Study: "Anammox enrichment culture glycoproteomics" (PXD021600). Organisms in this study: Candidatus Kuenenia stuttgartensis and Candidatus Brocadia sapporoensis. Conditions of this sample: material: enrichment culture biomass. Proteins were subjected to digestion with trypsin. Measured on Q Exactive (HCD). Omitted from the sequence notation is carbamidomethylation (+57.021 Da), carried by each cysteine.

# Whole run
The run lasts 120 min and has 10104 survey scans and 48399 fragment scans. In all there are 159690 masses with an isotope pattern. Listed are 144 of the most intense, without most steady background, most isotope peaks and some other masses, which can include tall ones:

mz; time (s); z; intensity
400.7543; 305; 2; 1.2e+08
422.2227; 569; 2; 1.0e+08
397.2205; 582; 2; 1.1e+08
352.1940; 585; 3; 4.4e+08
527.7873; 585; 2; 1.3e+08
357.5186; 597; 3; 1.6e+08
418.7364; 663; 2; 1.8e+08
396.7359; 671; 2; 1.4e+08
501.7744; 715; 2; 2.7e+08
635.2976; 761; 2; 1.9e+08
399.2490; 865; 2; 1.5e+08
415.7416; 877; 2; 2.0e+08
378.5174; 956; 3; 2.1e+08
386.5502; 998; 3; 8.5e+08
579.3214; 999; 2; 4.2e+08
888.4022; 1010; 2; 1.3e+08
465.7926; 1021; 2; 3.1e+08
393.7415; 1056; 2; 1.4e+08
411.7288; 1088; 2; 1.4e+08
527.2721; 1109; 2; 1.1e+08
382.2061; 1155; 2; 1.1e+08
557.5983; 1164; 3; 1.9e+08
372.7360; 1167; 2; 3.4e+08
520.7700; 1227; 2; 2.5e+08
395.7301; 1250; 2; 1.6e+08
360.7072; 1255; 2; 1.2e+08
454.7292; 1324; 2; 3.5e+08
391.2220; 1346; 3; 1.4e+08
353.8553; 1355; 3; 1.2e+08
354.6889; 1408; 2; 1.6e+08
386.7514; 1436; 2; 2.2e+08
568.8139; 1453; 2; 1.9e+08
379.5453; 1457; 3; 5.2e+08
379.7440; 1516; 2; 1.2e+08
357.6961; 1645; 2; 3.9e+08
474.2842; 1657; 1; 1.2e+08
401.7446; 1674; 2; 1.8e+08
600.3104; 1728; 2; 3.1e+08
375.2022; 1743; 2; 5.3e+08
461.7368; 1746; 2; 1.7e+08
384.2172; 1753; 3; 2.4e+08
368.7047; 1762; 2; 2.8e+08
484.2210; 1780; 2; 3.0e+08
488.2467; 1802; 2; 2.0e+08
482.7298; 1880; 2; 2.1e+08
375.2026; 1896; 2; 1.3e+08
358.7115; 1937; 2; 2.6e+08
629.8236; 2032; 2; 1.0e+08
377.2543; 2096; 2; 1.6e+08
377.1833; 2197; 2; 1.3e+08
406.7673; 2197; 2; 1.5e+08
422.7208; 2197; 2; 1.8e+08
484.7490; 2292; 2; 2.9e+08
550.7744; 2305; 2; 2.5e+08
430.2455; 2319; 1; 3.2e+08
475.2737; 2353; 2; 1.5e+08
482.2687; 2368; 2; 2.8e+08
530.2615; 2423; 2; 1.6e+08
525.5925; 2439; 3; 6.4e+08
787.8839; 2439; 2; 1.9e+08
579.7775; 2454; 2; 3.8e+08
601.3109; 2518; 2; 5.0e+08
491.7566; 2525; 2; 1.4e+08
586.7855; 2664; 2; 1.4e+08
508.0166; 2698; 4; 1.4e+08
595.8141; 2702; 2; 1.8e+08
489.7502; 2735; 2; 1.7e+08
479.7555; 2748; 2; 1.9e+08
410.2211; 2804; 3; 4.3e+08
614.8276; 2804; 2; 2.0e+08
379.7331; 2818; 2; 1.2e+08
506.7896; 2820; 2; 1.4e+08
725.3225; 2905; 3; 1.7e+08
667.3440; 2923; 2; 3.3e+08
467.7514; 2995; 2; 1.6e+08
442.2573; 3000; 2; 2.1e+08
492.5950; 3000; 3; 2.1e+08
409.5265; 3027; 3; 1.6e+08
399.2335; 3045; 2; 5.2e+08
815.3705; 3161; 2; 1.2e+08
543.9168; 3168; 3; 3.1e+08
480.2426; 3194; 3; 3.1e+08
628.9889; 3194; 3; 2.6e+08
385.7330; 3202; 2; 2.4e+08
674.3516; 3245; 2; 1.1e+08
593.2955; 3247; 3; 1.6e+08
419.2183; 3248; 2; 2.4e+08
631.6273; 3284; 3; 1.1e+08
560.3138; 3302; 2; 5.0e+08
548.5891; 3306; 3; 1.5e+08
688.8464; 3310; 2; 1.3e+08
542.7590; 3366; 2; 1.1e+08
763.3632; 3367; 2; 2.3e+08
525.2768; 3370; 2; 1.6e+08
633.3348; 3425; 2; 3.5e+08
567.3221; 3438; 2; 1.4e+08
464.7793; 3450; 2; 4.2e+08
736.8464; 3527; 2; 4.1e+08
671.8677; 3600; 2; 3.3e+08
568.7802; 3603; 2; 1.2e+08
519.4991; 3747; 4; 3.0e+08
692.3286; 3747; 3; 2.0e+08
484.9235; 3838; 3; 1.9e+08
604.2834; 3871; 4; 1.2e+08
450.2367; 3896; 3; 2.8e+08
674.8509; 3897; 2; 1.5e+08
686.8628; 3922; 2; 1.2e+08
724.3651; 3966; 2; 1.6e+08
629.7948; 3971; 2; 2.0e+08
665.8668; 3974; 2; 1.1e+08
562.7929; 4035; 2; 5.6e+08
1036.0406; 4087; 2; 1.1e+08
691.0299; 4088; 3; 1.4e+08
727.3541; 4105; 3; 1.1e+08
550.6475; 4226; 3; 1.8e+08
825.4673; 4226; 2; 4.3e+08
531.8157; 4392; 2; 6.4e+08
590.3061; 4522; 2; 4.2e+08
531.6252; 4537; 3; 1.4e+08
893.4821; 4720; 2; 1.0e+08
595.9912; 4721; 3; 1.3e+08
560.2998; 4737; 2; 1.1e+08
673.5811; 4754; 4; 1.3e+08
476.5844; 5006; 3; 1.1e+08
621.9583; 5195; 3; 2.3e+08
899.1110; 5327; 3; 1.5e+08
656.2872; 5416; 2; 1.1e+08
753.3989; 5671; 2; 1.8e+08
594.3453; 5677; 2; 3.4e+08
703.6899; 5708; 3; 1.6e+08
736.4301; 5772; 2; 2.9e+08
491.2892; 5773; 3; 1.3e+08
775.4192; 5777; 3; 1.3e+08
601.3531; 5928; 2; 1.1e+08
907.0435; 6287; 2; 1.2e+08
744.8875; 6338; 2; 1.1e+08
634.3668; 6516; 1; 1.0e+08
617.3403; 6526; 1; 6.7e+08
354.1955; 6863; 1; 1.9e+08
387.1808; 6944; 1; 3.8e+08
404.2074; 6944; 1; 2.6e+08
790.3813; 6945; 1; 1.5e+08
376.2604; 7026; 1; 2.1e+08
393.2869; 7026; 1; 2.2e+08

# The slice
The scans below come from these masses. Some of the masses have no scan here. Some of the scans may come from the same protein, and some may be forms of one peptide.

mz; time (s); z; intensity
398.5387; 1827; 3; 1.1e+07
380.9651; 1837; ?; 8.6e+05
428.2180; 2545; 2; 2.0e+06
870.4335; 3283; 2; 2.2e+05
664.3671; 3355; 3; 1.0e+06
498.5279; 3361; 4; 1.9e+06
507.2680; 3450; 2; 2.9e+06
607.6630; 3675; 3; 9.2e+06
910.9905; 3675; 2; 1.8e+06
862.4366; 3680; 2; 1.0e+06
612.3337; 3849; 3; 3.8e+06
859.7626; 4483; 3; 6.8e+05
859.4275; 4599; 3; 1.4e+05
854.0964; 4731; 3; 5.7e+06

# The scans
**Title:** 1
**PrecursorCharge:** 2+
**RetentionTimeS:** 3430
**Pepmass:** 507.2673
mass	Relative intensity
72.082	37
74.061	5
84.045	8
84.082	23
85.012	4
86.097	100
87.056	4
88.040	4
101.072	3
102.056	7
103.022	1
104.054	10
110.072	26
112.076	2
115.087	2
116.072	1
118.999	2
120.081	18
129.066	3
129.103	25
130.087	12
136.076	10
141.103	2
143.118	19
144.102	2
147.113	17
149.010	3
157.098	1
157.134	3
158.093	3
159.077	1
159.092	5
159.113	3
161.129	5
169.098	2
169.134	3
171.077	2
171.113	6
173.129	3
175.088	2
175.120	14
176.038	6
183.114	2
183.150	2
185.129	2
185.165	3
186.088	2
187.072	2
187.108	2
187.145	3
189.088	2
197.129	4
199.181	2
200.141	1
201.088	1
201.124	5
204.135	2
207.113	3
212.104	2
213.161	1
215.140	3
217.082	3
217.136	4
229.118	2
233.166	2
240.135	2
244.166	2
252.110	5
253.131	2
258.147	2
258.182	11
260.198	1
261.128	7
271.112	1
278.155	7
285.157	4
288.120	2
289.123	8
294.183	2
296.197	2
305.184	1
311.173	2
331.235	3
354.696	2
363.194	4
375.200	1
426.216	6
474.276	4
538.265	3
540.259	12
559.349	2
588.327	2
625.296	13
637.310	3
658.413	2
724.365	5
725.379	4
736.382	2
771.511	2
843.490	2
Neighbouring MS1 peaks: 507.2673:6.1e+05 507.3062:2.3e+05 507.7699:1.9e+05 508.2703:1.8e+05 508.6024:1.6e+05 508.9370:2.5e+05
Matched peaks: {"y1": 147.11, "y2": 278.16, "y4": 474.28, "y6": 725.38, "y6^2": 363.19, "b3": 426.22, "b4": 540.26, "b5": 637.31, "b6": 736.38, "y1-H2O": 129.10, "y1-NH3": 130.09, "y2-NH3": 261.13, "PV-CO internal": 169.13, "PV internal": 197.13, "NP internal": 212.10, "HN internal": 252.11, "NPV internal": 311.17, "imm(V)": 72.08, "imm(K-NH3)": 84.08, "imm(L/I)": 86.10, "imm(N)": 87.06, "imm(M)": 104.05, "imm(H)": 110.07, "imm(F)": 120.08}
Shortlist:
- (fo)-FIHNPVMK [0.85]
- other [0.15]

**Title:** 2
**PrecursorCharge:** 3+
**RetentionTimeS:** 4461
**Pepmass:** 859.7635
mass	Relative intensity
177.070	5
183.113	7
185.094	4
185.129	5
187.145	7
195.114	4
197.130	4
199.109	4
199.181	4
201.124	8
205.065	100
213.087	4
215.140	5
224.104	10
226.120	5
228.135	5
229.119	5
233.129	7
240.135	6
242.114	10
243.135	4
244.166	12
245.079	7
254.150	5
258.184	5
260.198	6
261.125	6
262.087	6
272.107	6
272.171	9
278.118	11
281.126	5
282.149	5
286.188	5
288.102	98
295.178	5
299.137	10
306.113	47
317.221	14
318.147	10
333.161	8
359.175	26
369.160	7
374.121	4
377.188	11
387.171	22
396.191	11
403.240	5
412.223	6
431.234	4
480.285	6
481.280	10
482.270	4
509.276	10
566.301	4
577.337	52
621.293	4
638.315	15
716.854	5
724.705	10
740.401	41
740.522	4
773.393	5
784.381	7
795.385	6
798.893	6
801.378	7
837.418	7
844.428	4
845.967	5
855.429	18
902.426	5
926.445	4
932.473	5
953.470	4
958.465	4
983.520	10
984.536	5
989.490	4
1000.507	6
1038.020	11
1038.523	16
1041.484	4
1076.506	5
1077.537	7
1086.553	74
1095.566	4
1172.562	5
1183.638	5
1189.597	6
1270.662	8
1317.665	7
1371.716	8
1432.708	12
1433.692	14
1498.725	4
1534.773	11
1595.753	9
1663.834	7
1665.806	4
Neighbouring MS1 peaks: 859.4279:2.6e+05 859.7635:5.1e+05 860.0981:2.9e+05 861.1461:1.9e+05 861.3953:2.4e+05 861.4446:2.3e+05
Matched peaks: {"y2": 260.20, "y3": 317.22, "y4": 480.29, "y5": 577.34, "y6": 740.40, "y7": 855.43, "y8": 983.52, "y10": 1183.64, "y11": 1270.66, "y12": 1371.72, "y13": 1534.77, "y14": 1663.83, "y17^2": 989.49, "y18^2": 1038.02, "y19^2": 1086.55, "b2": 205.07, "b3": 306.11, "y7-H2O": 837.42, "y19-H2O^2": 1077.54, "b3-CH4SO": 242.11, "b3-H2O": 288.10, "b4-H2O": 387.17, "a2": 177.07, "a3": 278.12, "TV-H2O internal": 183.11, "PS internal": 185.09, "PP internal": 195.11, "VP internal": 197.13, "TV internal": 201.12, "LE-CO internal": 215.14, "NL internal": 228.14, "YP-CO internal": 233.13, "LE internal": 243.14, "YP internal": 261.13, "PSN-H2O internal": 281.13, "PSN internal": 299.14, "PYG internal": 318.15, "PPSN internal": 396.19, "PSNL internal": 412.22, "PYGI internal": 431.23, "PPSNL internal": 509.28, "PPSNLE internal": 638.32, "y18^2 M+1": 1038.52}
Shortlist:
- M(ox)GTVPPSNLEYTSSLKDYPYGIK via the M+1 peak [0.99]

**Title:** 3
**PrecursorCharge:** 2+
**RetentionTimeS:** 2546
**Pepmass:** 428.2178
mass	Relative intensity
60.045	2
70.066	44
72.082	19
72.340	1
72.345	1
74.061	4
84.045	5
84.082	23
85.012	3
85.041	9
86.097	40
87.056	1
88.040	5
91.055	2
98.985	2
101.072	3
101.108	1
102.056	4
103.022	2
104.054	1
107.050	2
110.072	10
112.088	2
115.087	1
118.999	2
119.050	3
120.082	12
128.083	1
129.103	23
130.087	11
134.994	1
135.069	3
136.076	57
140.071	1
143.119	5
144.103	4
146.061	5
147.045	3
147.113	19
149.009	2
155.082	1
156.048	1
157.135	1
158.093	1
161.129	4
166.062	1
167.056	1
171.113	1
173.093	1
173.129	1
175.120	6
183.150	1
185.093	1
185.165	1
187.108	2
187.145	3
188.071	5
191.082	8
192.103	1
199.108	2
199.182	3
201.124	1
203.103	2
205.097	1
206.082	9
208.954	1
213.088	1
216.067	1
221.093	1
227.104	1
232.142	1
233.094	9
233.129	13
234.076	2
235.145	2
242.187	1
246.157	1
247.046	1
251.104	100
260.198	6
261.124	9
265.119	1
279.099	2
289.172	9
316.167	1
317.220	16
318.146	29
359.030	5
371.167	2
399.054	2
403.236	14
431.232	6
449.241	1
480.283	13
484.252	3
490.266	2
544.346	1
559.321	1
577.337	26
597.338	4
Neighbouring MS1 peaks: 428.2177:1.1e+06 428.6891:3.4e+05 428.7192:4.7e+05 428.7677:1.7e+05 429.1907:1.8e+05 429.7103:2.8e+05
Matched peaks: {"y1": 147.11, "y2": 260.20, "y3": 317.22, "y4": 480.28, "y5": 577.34, "y5^2": 289.17, "b2": 279.10, "y1-H2O": 129.10, "y1-NH3": 130.09, "y2-H2O": 242.19, "a1": 88.04, "a2": 251.10, "GI-CO internal": 143.12, "GI internal": 171.11, "YG internal": 221.09, "YP-CO internal": 233.13, "YP internal": 261.12, "PYG internal": 318.15, "PYGI internal": 431.23, "imm(P)": 70.07, "imm(K-NH3)": 84.08, "imm(L/I)": 86.10, "imm(K)": 101.11, "imm(Y)": 136.08}
Shortlist:
- DYPYGIK [0.75]
- other [0.25]

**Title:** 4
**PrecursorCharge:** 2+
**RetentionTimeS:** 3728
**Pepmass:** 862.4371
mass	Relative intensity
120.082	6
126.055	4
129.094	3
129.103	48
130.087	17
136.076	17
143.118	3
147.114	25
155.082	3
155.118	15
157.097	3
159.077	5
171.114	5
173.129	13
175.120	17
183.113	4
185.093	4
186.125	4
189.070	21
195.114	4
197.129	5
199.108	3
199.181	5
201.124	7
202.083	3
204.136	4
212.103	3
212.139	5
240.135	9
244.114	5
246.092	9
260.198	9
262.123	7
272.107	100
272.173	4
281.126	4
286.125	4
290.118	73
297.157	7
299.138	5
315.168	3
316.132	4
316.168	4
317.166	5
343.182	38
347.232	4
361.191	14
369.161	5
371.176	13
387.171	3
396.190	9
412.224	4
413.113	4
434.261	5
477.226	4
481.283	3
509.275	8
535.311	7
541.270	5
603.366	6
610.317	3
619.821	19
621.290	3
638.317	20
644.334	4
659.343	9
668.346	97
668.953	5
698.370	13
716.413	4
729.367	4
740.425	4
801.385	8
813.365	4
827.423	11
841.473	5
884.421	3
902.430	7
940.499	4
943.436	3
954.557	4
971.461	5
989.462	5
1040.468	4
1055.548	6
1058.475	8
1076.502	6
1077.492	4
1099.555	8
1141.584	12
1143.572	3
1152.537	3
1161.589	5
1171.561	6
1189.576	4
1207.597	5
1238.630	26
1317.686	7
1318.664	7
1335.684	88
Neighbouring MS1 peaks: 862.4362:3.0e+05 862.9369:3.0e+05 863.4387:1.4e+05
Matched peaks: {"y1": 147.11, "y2": 260.20, "y3": 347.23, "y4": 434.26, "y5": 535.31, "y6": 698.37, "y7": 827.42, "y8": 940.50, "y10": 1141.58, "y11": 1238.63, "y11^2": 619.82, "y12": 1335.68, "y12^2": 668.35, "b2": 189.07, "b3": 290.12, "b11": 1189.58, "y1-H2O": 129.10, "y1-NH3": 130.09, "y12-H2O": 1317.69, "y12-NH3": 1318.66, "y12-H2O^2": 659.34, "b3-H2O": 272.11, "b4-H2O": 371.18, "b11-H2O": 1171.56, "a3": 262.12, "PS-CO internal": 157.10, "GT internal": 159.08, "TV-CO internal": 173.13, "TV-H2O internal": 183.11, "PS internal": 185.09, "PP internal": 195.11, "VP internal": 197.13, "TV internal": 201.12, "SN internal": 202.08, "PSN-H2O internal": 281.13, "SNL-H2O internal": 297.16, "PSN internal": 299.14, "SNL internal": 315.17, "PPSN internal": 396.19, "PSNL internal": 412.22, "PPSNL internal": 509.28, "PPSNLE internal": 638.32, "imm(Y)": 136.08}
Shortlist:
- MGTVPPSNLEYTSSLK [0.99]

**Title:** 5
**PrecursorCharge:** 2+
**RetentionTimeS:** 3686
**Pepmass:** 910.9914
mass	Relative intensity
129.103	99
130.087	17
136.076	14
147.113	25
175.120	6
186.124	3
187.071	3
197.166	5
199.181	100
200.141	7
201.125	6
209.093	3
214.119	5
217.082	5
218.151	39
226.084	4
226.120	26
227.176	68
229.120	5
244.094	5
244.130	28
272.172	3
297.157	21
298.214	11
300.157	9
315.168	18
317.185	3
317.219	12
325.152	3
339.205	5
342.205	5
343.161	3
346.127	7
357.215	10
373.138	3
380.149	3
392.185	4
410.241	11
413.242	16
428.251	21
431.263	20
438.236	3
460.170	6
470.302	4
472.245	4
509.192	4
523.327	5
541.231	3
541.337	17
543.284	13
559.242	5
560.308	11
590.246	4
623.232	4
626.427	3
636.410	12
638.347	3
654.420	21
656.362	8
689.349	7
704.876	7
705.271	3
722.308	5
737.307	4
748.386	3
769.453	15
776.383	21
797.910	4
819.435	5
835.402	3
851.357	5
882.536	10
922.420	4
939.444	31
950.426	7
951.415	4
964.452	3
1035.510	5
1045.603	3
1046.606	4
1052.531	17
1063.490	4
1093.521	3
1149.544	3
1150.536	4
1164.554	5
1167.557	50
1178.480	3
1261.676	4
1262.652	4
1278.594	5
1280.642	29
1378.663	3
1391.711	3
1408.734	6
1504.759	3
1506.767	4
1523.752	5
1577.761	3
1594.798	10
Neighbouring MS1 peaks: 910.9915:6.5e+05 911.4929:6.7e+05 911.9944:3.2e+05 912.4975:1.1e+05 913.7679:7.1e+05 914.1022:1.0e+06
Matched peaks: {"y1": 147.11, "y2": 218.15, "y3": 317.22, "y4": 431.26, "y5": 560.31, "y6": 689.35, "y7": 776.38, "y8": 939.44, "y9": 1052.53, "y10": 1167.56, "y11": 1280.64, "y12": 1408.73, "y12^2": 704.88, "y13": 1523.75, "y14": 1594.80, "y14^2": 797.91, "b2": 227.18, "b3": 298.21, "b4": 413.24, "b5": 541.34, "b6": 654.42, "b7": 769.45, "b8": 882.54, "b9": 1045.60, "b11": 1261.68, "b13": 1504.76, "y1-H2O": 129.10, "y1-NH3": 130.09, "y2-H2O": 200.14, "y2-NH3": 201.13, "y5-NH3": 543.28, "y8-NH3": 922.42, "y9-NH3": 1035.51, "y10-H2O": 1149.54, "y10-NH3": 1150.54, "y12-NH3": 1391.71, "y14-NH3": 1577.76, "b5-H2O": 523.33, "b6-H2O": 636.41, "a2": 199.18, "a6": 626.43, "NV-CO internal": 186.12, "AD internal": 187.07, "NV internal": 214.12, "SE internal": 217.08, "EN-H2O internal": 226.08, "ID internal": 229.12, "EN internal": 244.09, "DK internal": 244.13, "IAD internal": 300.16, "ADK internal": 315.17, "ENV-H2O internal": 325.15, "IDI internal": 342.21, "ENV internal": 343.16, "SEE internal": 346.13, "DKI internal": 357.22, "EEN internal": 373.14, "YSE internal": 380.15, "DIY internal": 392.19, "IADK internal": 428.25, "SEEN internal": 460.17, "KIDI internal": 470.30, "DKID internal": 472.25, "YSEE internal": 509.19, "imm(Y)": 136.08}
Shortlist:
- IIADKIDIYSEENVAK [0.99]

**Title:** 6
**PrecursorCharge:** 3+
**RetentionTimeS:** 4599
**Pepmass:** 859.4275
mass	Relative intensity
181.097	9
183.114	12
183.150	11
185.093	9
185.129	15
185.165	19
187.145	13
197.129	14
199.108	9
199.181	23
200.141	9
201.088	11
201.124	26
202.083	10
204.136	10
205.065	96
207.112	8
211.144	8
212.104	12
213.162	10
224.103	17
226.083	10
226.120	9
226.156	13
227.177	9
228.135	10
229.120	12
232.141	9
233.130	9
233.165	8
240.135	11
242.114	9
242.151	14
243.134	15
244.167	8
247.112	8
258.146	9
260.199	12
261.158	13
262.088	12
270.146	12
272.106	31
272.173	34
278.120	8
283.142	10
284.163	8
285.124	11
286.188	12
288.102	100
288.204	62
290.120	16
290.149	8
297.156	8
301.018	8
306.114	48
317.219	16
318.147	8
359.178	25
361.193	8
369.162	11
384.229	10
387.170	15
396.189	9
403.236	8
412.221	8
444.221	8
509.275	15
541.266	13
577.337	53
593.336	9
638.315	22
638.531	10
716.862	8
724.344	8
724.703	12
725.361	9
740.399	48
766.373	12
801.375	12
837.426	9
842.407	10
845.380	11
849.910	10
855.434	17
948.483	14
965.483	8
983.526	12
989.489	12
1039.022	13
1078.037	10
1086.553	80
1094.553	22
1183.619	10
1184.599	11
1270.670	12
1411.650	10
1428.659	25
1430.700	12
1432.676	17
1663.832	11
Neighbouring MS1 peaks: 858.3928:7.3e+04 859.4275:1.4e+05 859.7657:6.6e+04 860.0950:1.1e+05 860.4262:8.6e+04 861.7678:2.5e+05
Matched peaks: {"y2": 260.20, "y3": 317.22, "y5": 577.34, "y6": 740.40, "y7": 855.43, "y8": 983.53, "y11": 1270.67, "y14": 1663.83, "y17^2": 989.49, "y19^2": 1086.55, "b2": 205.07, "b3": 306.11, "y7-H2O": 837.43, "y19-NH3^2": 1078.04, "b3-CH4SO": 242.11, "b3-H2O": 288.10, "b4-H2O": 387.17, "a3": 278.12, "GTV-H2O internal": 240.14, "GTV internal": 258.15, "PYG internal": 318.15, "PPSN internal": 396.19, "PSNL internal": 412.22, "PPSNL internal": 509.28, "PSNLE internal": 541.27, "PPSNLE internal": 638.32}
Shortlist:
- M(ox)GTVPPSNLEYTSSLKDYPYGIK [0.99]

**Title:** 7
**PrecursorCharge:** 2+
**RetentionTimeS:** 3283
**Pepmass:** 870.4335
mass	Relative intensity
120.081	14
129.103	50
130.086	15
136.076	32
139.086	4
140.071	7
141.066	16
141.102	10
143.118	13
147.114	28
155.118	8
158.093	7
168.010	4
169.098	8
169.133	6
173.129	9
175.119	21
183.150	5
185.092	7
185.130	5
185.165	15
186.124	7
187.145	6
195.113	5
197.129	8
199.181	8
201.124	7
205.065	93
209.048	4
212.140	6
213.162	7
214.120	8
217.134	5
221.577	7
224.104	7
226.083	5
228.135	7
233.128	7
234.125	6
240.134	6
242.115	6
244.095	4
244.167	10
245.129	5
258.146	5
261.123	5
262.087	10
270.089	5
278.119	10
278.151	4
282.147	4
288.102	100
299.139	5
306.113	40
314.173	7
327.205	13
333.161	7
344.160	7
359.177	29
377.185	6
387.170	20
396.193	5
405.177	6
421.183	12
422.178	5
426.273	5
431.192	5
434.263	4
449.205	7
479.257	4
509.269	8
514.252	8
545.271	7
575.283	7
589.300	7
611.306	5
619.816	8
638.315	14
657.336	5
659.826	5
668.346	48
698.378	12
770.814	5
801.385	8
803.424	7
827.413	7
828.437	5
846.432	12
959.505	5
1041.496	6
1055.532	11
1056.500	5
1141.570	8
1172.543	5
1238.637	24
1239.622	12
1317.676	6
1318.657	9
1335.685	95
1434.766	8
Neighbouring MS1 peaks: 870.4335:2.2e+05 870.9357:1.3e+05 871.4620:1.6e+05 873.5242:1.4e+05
Compared with scan 4, the neutral mass is about 15.99 Da heavier. Shared peaks include scan 4's y4, y6, y7, y10, y11, y11^2, y12 and y12^2. Moved by the same mass: scan 4's b2 to 205.07, b3 to 306.11.
Matched peaks: {"y1": 147.11, "y4": 434.26, "y6": 698.38, "y7": 827.41, "y10": 1141.57, "y11": 1238.64, "y11^2": 619.82, "y12": 1335.69, "y12^2": 668.35, "y13": 1434.77, "b2": 205.07, "b3": 306.11, "b4": 405.18, "y1-H2O": 129.10, "y1-NH3": 130.09, "y11-NH3^2": 611.31, "y12-H2O": 1317.68, "y12-NH3": 1318.66, "y12-NH3^2": 659.83, "b2-CH4SO": 141.07, "b3-CH4SO": 242.12, "b3-H2O": 288.10, "b4-H2O": 387.17, "a3": 278.12, "a4": 377.19, "VP-CO internal": 169.13, "TV-CO internal": 173.13, "PS internal": 185.09, "PP internal": 195.11, "VP internal": 197.13, "TV internal": 201.12, "NL internal": 228.14, "GTV-H2O internal": 240.13, "GTV internal": 258.15, "PPS internal": 282.15, "PPSNLE internal": 638.32, "imm(Y)": 136.08}
Shortlist:
- M(ox)GTVPPSNLEYTSSLK [0.99]

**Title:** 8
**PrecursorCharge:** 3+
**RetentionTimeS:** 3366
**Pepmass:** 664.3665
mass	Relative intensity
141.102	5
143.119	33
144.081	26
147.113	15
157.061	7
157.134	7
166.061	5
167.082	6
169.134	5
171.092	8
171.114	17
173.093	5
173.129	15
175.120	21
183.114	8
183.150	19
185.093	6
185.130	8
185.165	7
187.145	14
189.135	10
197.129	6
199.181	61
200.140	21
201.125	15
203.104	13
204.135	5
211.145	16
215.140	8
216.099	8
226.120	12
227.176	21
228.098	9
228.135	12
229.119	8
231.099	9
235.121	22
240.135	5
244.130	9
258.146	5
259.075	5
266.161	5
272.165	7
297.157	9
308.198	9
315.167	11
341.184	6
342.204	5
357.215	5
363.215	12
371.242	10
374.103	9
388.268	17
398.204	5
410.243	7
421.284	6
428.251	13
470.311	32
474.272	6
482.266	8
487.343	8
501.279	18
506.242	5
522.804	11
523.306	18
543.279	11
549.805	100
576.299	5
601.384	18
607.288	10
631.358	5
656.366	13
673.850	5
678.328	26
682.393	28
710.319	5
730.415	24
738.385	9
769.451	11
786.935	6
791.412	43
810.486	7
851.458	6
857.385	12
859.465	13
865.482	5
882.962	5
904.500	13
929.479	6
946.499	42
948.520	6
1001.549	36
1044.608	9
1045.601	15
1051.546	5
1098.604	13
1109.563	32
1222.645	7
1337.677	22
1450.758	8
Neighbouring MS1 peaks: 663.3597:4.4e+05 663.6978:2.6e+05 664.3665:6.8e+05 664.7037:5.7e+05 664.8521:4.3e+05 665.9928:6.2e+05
Relative to scan 5, the neutral mass is about 170.11 Da heavier. Recurring here: that scan's b2, b7 and b9. Shifted by that mass: scan 5's y2 to 388.27 (y3 here), y4 to 601.38 (y5 here), y5 to 730.42 (y6 here), y6 to 859.47 (y7 here), y7 to 946.50 (y8 here).
Matched peaks: {"y1": 175.12, "y3": 388.27, "y4": 487.34, "y5": 601.38, "y6": 730.42, "y7": 859.47, "y8": 946.50, "y9": 1109.56, "y10": 1222.65, "y11": 1337.68, "y12": 1450.76, "y15^2": 882.96, "b2": 227.18, "b7": 769.45, "b9": 1045.60, "b9^2": 523.31, "y3-NH3": 371.24, "y4-NH3": 470.31, "y8-NH3": 929.48, "a2": 199.18, "ADK internal": 315.17, "IDI internal": 342.20, "DKI internal": 357.22, "IADK internal": 428.25}
Shortlist:
- IIADKIDIYSEENVAK(me)R [0.75]
- IIADKIDIYSEENVAKR(me) [0.15]
Same sequence; the site is what is uncertain.

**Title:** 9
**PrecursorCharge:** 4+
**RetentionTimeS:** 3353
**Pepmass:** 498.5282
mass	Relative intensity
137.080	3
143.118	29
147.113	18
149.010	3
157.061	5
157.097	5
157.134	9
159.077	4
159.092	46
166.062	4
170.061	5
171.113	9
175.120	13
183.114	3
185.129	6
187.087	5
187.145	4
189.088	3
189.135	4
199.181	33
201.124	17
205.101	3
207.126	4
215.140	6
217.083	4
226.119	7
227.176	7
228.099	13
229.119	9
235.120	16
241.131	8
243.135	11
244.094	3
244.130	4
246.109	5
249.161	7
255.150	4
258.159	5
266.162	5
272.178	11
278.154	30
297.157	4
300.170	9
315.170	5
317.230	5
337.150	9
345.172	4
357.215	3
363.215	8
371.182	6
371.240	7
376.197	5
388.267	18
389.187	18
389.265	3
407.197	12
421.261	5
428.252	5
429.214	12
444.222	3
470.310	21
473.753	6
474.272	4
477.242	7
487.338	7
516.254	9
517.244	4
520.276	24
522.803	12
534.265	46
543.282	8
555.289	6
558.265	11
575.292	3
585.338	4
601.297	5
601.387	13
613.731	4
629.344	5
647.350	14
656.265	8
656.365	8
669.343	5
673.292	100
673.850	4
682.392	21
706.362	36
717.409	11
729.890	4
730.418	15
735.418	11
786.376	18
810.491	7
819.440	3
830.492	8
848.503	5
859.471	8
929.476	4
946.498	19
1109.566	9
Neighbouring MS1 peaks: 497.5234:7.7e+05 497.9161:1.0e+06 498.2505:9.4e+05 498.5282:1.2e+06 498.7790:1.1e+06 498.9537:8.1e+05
Against scan 5, the neutral mass is about 170.12 Da heavier. Recurring here: scan 5's b2. Shifted by that mass: scan 5's y1 to 317.23 (y2 here), y2 to 388.27 (y3 here), y3 to 487.34 (y4 here), y4 to 601.39 (y5 here), y5 to 730.42 (y6 here).
Matched peaks: {"y1": 175.12, "y2": 317.23, "y3": 388.27, "y4": 487.34, "y5": 601.39, "y6": 730.42, "y7": 859.47, "y8": 946.50, "y8^2": 473.75, "y9": 1109.57, "y9^2": 555.29, "y11^2": 669.34, "b2": 227.18, "y3-NH3": 371.24, "y4-NH3": 470.31, "y8-NH3": 929.48, "a2": 199.18}
Shortlist:
- IIADKIDIYSEENVAK(me)R [0.80]
- IIADKIDIYSEENVAKR(me) [0.10]
Same sequence; the site is what is uncertain.

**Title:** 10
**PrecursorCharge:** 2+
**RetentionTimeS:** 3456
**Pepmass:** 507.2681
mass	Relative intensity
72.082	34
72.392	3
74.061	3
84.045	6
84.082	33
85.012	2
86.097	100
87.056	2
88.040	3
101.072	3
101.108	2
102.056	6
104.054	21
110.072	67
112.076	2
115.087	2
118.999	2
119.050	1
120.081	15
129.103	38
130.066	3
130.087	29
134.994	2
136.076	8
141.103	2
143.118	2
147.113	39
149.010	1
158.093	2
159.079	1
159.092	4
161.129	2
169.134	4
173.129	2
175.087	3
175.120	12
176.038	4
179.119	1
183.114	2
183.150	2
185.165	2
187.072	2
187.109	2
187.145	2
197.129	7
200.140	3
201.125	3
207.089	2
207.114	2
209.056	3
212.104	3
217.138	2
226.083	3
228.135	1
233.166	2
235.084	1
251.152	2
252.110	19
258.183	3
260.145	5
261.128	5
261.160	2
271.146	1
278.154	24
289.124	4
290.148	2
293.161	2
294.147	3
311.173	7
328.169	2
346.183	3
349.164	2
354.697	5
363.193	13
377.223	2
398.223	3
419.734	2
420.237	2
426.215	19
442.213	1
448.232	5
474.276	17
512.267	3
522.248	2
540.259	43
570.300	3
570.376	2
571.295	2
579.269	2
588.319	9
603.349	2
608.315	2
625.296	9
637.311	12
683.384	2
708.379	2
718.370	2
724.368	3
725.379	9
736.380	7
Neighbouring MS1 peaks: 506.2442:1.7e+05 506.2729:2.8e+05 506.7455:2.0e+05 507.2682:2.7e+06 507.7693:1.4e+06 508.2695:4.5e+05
The same precursor as scan 1 and at about the same time. Shared peaks include that scan's b4, b5, b6, y1, y2, y4, y6 and y6^2.
Matched peaks: {"y1": 147.11, "y2": 278.15, "y3": 377.22, "y4": 474.28, "y5": 588.32, "y6": 725.38, "y6^2": 363.19, "y7^2": 419.73, "b3": 426.22, "b4": 540.26, "b5": 637.31, "b6": 736.38, "y1-H2O": 129.10, "y1-NH3": 130.09, "y2-H2O": 260.15, "y2-NH3": 261.13, "y5-NH3": 571.30, "b2-H2O": 271.15, "b4-H2O": 522.25, "b6-H2O": 718.37, "a2": 261.16, "a3": 398.22, "a4": 512.27, "PV-CO internal": 169.13, "PV internal": 197.13, "NP internal": 212.10, "IH internal": 251.15, "HN internal": 252.11, "NPV internal": 311.17, "PVM internal": 328.17, "HNP internal": 349.16, "NPVM internal": 442.21, "HNPV internal": 448.23, "imm(V)": 72.08, "imm(K-NH3)": 84.08, "imm(L/I)": 86.10, "imm(N)": 87.06, "imm(K)": 101.11, "imm(M)": 104.05, "imm(H)": 110.07, "imm(F)": 120.08}
Shortlist:
- (fo)-FIHNPVMK [0.90]

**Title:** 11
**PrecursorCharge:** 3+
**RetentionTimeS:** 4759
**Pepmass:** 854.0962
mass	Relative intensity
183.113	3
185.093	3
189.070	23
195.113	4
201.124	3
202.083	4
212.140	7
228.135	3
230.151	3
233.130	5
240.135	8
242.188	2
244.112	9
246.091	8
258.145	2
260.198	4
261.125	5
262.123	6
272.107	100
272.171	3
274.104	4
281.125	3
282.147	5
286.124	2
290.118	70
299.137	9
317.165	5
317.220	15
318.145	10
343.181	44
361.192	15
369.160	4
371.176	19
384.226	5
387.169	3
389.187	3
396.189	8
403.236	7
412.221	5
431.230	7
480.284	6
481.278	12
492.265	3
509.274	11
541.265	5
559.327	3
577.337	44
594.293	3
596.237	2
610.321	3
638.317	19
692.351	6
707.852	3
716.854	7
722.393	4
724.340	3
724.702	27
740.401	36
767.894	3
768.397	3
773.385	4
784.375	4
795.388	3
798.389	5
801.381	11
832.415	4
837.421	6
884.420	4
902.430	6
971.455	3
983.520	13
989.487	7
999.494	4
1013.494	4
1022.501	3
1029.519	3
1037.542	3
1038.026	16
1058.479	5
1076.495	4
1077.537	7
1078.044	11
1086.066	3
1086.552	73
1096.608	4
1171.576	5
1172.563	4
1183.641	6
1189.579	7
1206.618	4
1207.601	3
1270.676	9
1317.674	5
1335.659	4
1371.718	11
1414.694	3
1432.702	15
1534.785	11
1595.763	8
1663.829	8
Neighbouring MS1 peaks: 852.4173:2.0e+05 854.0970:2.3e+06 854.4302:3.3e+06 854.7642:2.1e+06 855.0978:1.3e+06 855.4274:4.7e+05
Compared with scan 6, this peptide measures about 15.99 Da lighter. Shared peaks include scan 6's y2, y3, y5, y6, y8, y11, y14 and y19^2. Moved by the same mass: that scan's b2 to 189.07, b3 to 290.12.
Matched peaks: {"y2": 260.20, "y3": 317.22, "y4": 480.28, "y5": 577.34, "y6": 740.40, "y8": 983.52, "y8^2": 492.27, "y9": 1096.61, "y10": 1183.64, "y11": 1270.68, "y12": 1371.72, "y13": 1534.79, "y13^2": 767.89, "y14": 1663.83, "y14^2": 832.42, "y18^2": 1038.03, "y19^2": 1086.55, "b2": 189.07, "b3": 290.12, "b4": 389.19, "b8": 784.38, "y2-H2O": 242.19, "y7-H2O": 837.42, "y18-NH3^2": 1029.52, "y19-H2O^2": 1077.54, "y19-NH3^2": 1078.04, "y22-NH3^2": 1206.62, "b3-H2O": 272.11, "b4-H2O": 371.18, "b17-NH3^2": 902.43, "a3": 262.12, "a4": 361.19, "TV-H2O internal": 183.11, "PS internal": 185.09, "PP internal": 195.11, "TV internal": 201.12, "SN internal": 202.08, "NL internal": 228.14, "YP-CO internal": 233.13, "GTV-H2O internal": 240.14, "GTV internal": 258.15, "YP internal": 261.13, "PSN-H2O internal": 281.13, "PPS internal": 282.15, "PSN internal": 299.14, "PYG internal": 318.15, "PPSN internal": 396.19, "PSNL internal": 412.22, "PYGI internal": 431.23, "PPSNL internal": 509.27, "PSNLE internal": 541.27, "PPSNLE internal": 638.32, "y13^2 M+1": 768.40}
Shortlist:
- MGTVPPSNLEYTSSLKDYPYGIK [0.99]

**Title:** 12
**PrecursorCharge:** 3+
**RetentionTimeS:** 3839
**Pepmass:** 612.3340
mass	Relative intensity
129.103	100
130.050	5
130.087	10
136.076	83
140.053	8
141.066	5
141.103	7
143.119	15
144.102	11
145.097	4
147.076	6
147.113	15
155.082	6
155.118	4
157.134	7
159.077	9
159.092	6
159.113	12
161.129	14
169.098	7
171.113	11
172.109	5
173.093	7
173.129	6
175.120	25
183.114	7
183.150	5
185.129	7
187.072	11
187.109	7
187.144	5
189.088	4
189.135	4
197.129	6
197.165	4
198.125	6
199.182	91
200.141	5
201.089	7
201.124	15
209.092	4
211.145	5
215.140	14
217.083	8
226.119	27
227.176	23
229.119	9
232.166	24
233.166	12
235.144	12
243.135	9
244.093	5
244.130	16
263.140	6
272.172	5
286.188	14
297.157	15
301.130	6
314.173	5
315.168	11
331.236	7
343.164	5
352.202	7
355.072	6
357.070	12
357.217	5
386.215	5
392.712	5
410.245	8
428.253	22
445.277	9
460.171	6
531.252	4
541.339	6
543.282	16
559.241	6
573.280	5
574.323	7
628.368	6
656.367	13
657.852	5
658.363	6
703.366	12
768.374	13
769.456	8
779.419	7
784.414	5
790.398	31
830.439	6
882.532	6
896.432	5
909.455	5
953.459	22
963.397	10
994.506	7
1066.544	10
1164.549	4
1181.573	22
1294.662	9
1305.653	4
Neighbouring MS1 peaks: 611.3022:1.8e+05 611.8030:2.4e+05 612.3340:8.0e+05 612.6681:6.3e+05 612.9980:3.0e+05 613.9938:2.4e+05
Matched peaks: no ion series assigned
Shortlist: no reliable match

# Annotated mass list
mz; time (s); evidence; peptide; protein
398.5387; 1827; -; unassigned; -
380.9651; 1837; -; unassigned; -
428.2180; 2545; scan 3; DYPYGIK (uncertain); Putative hydroxylamine oxidoreductase hao (A0A2C9CG41), if the peptide is right
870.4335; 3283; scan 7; M(ox)GTVPPSNLEYTSSLK; Putative hydroxylamine oxidoreductase hao (A0A2C9CG41)
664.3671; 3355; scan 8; IIADKIDIYSEENVAK(me)R (site uncertain); Putative hydroxylamine oxidoreductase hao (A0A2C9CG41)
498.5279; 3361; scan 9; IIADKIDIYSEENVAK(me)R (site uncertain); Putative hydroxylamine oxidoreductase hao (A0A2C9CG41)
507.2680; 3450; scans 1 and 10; (fo)-FIHNPVMK; Putative hydroxylamine oxidoreductase hao (A0A2C9CG41)
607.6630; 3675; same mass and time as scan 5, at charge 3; IIADKIDIYSEENVAK; Putative hydroxylamine oxidoreductase hao (A0A2C9CG41)
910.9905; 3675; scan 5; IIADKIDIYSEENVAK; Putative hydroxylamine oxidoreductase hao (A0A2C9CG41)
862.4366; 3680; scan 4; MGTVPPSNLEYTSSLK; Putative hydroxylamine oxidoreductase hao (A0A2C9CG41)
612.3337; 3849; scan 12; unassigned; -
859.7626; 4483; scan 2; M(ox)GTVPPSNLEYTSSLKDYPYGIK via the M+1 peak; Putative hydroxylamine oxidoreductase hao (A0A2C9CG41)
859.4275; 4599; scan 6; M(ox)GTVPPSNLEYTSSLKDYPYGIK; Putative hydroxylamine oxidoreductase hao (A0A2C9CG41)
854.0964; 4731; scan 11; MGTVPPSNLEYTSSLKDYPYGIK; Putative hydroxylamine oxidoreductase hao (A0A2C9CG41)

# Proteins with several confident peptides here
- Scans 1, 2, 4, 5, 6, 7, 8, 9, 10 and 11: 5 peptides of Putative hydroxylamine oxidoreductase hao (hao_2, A0A2C9CG41, Kuenenia stuttgartiensis). These scans cover residues 320-327 and 332-371 of its 545 residues. Scan 3 may belong here too.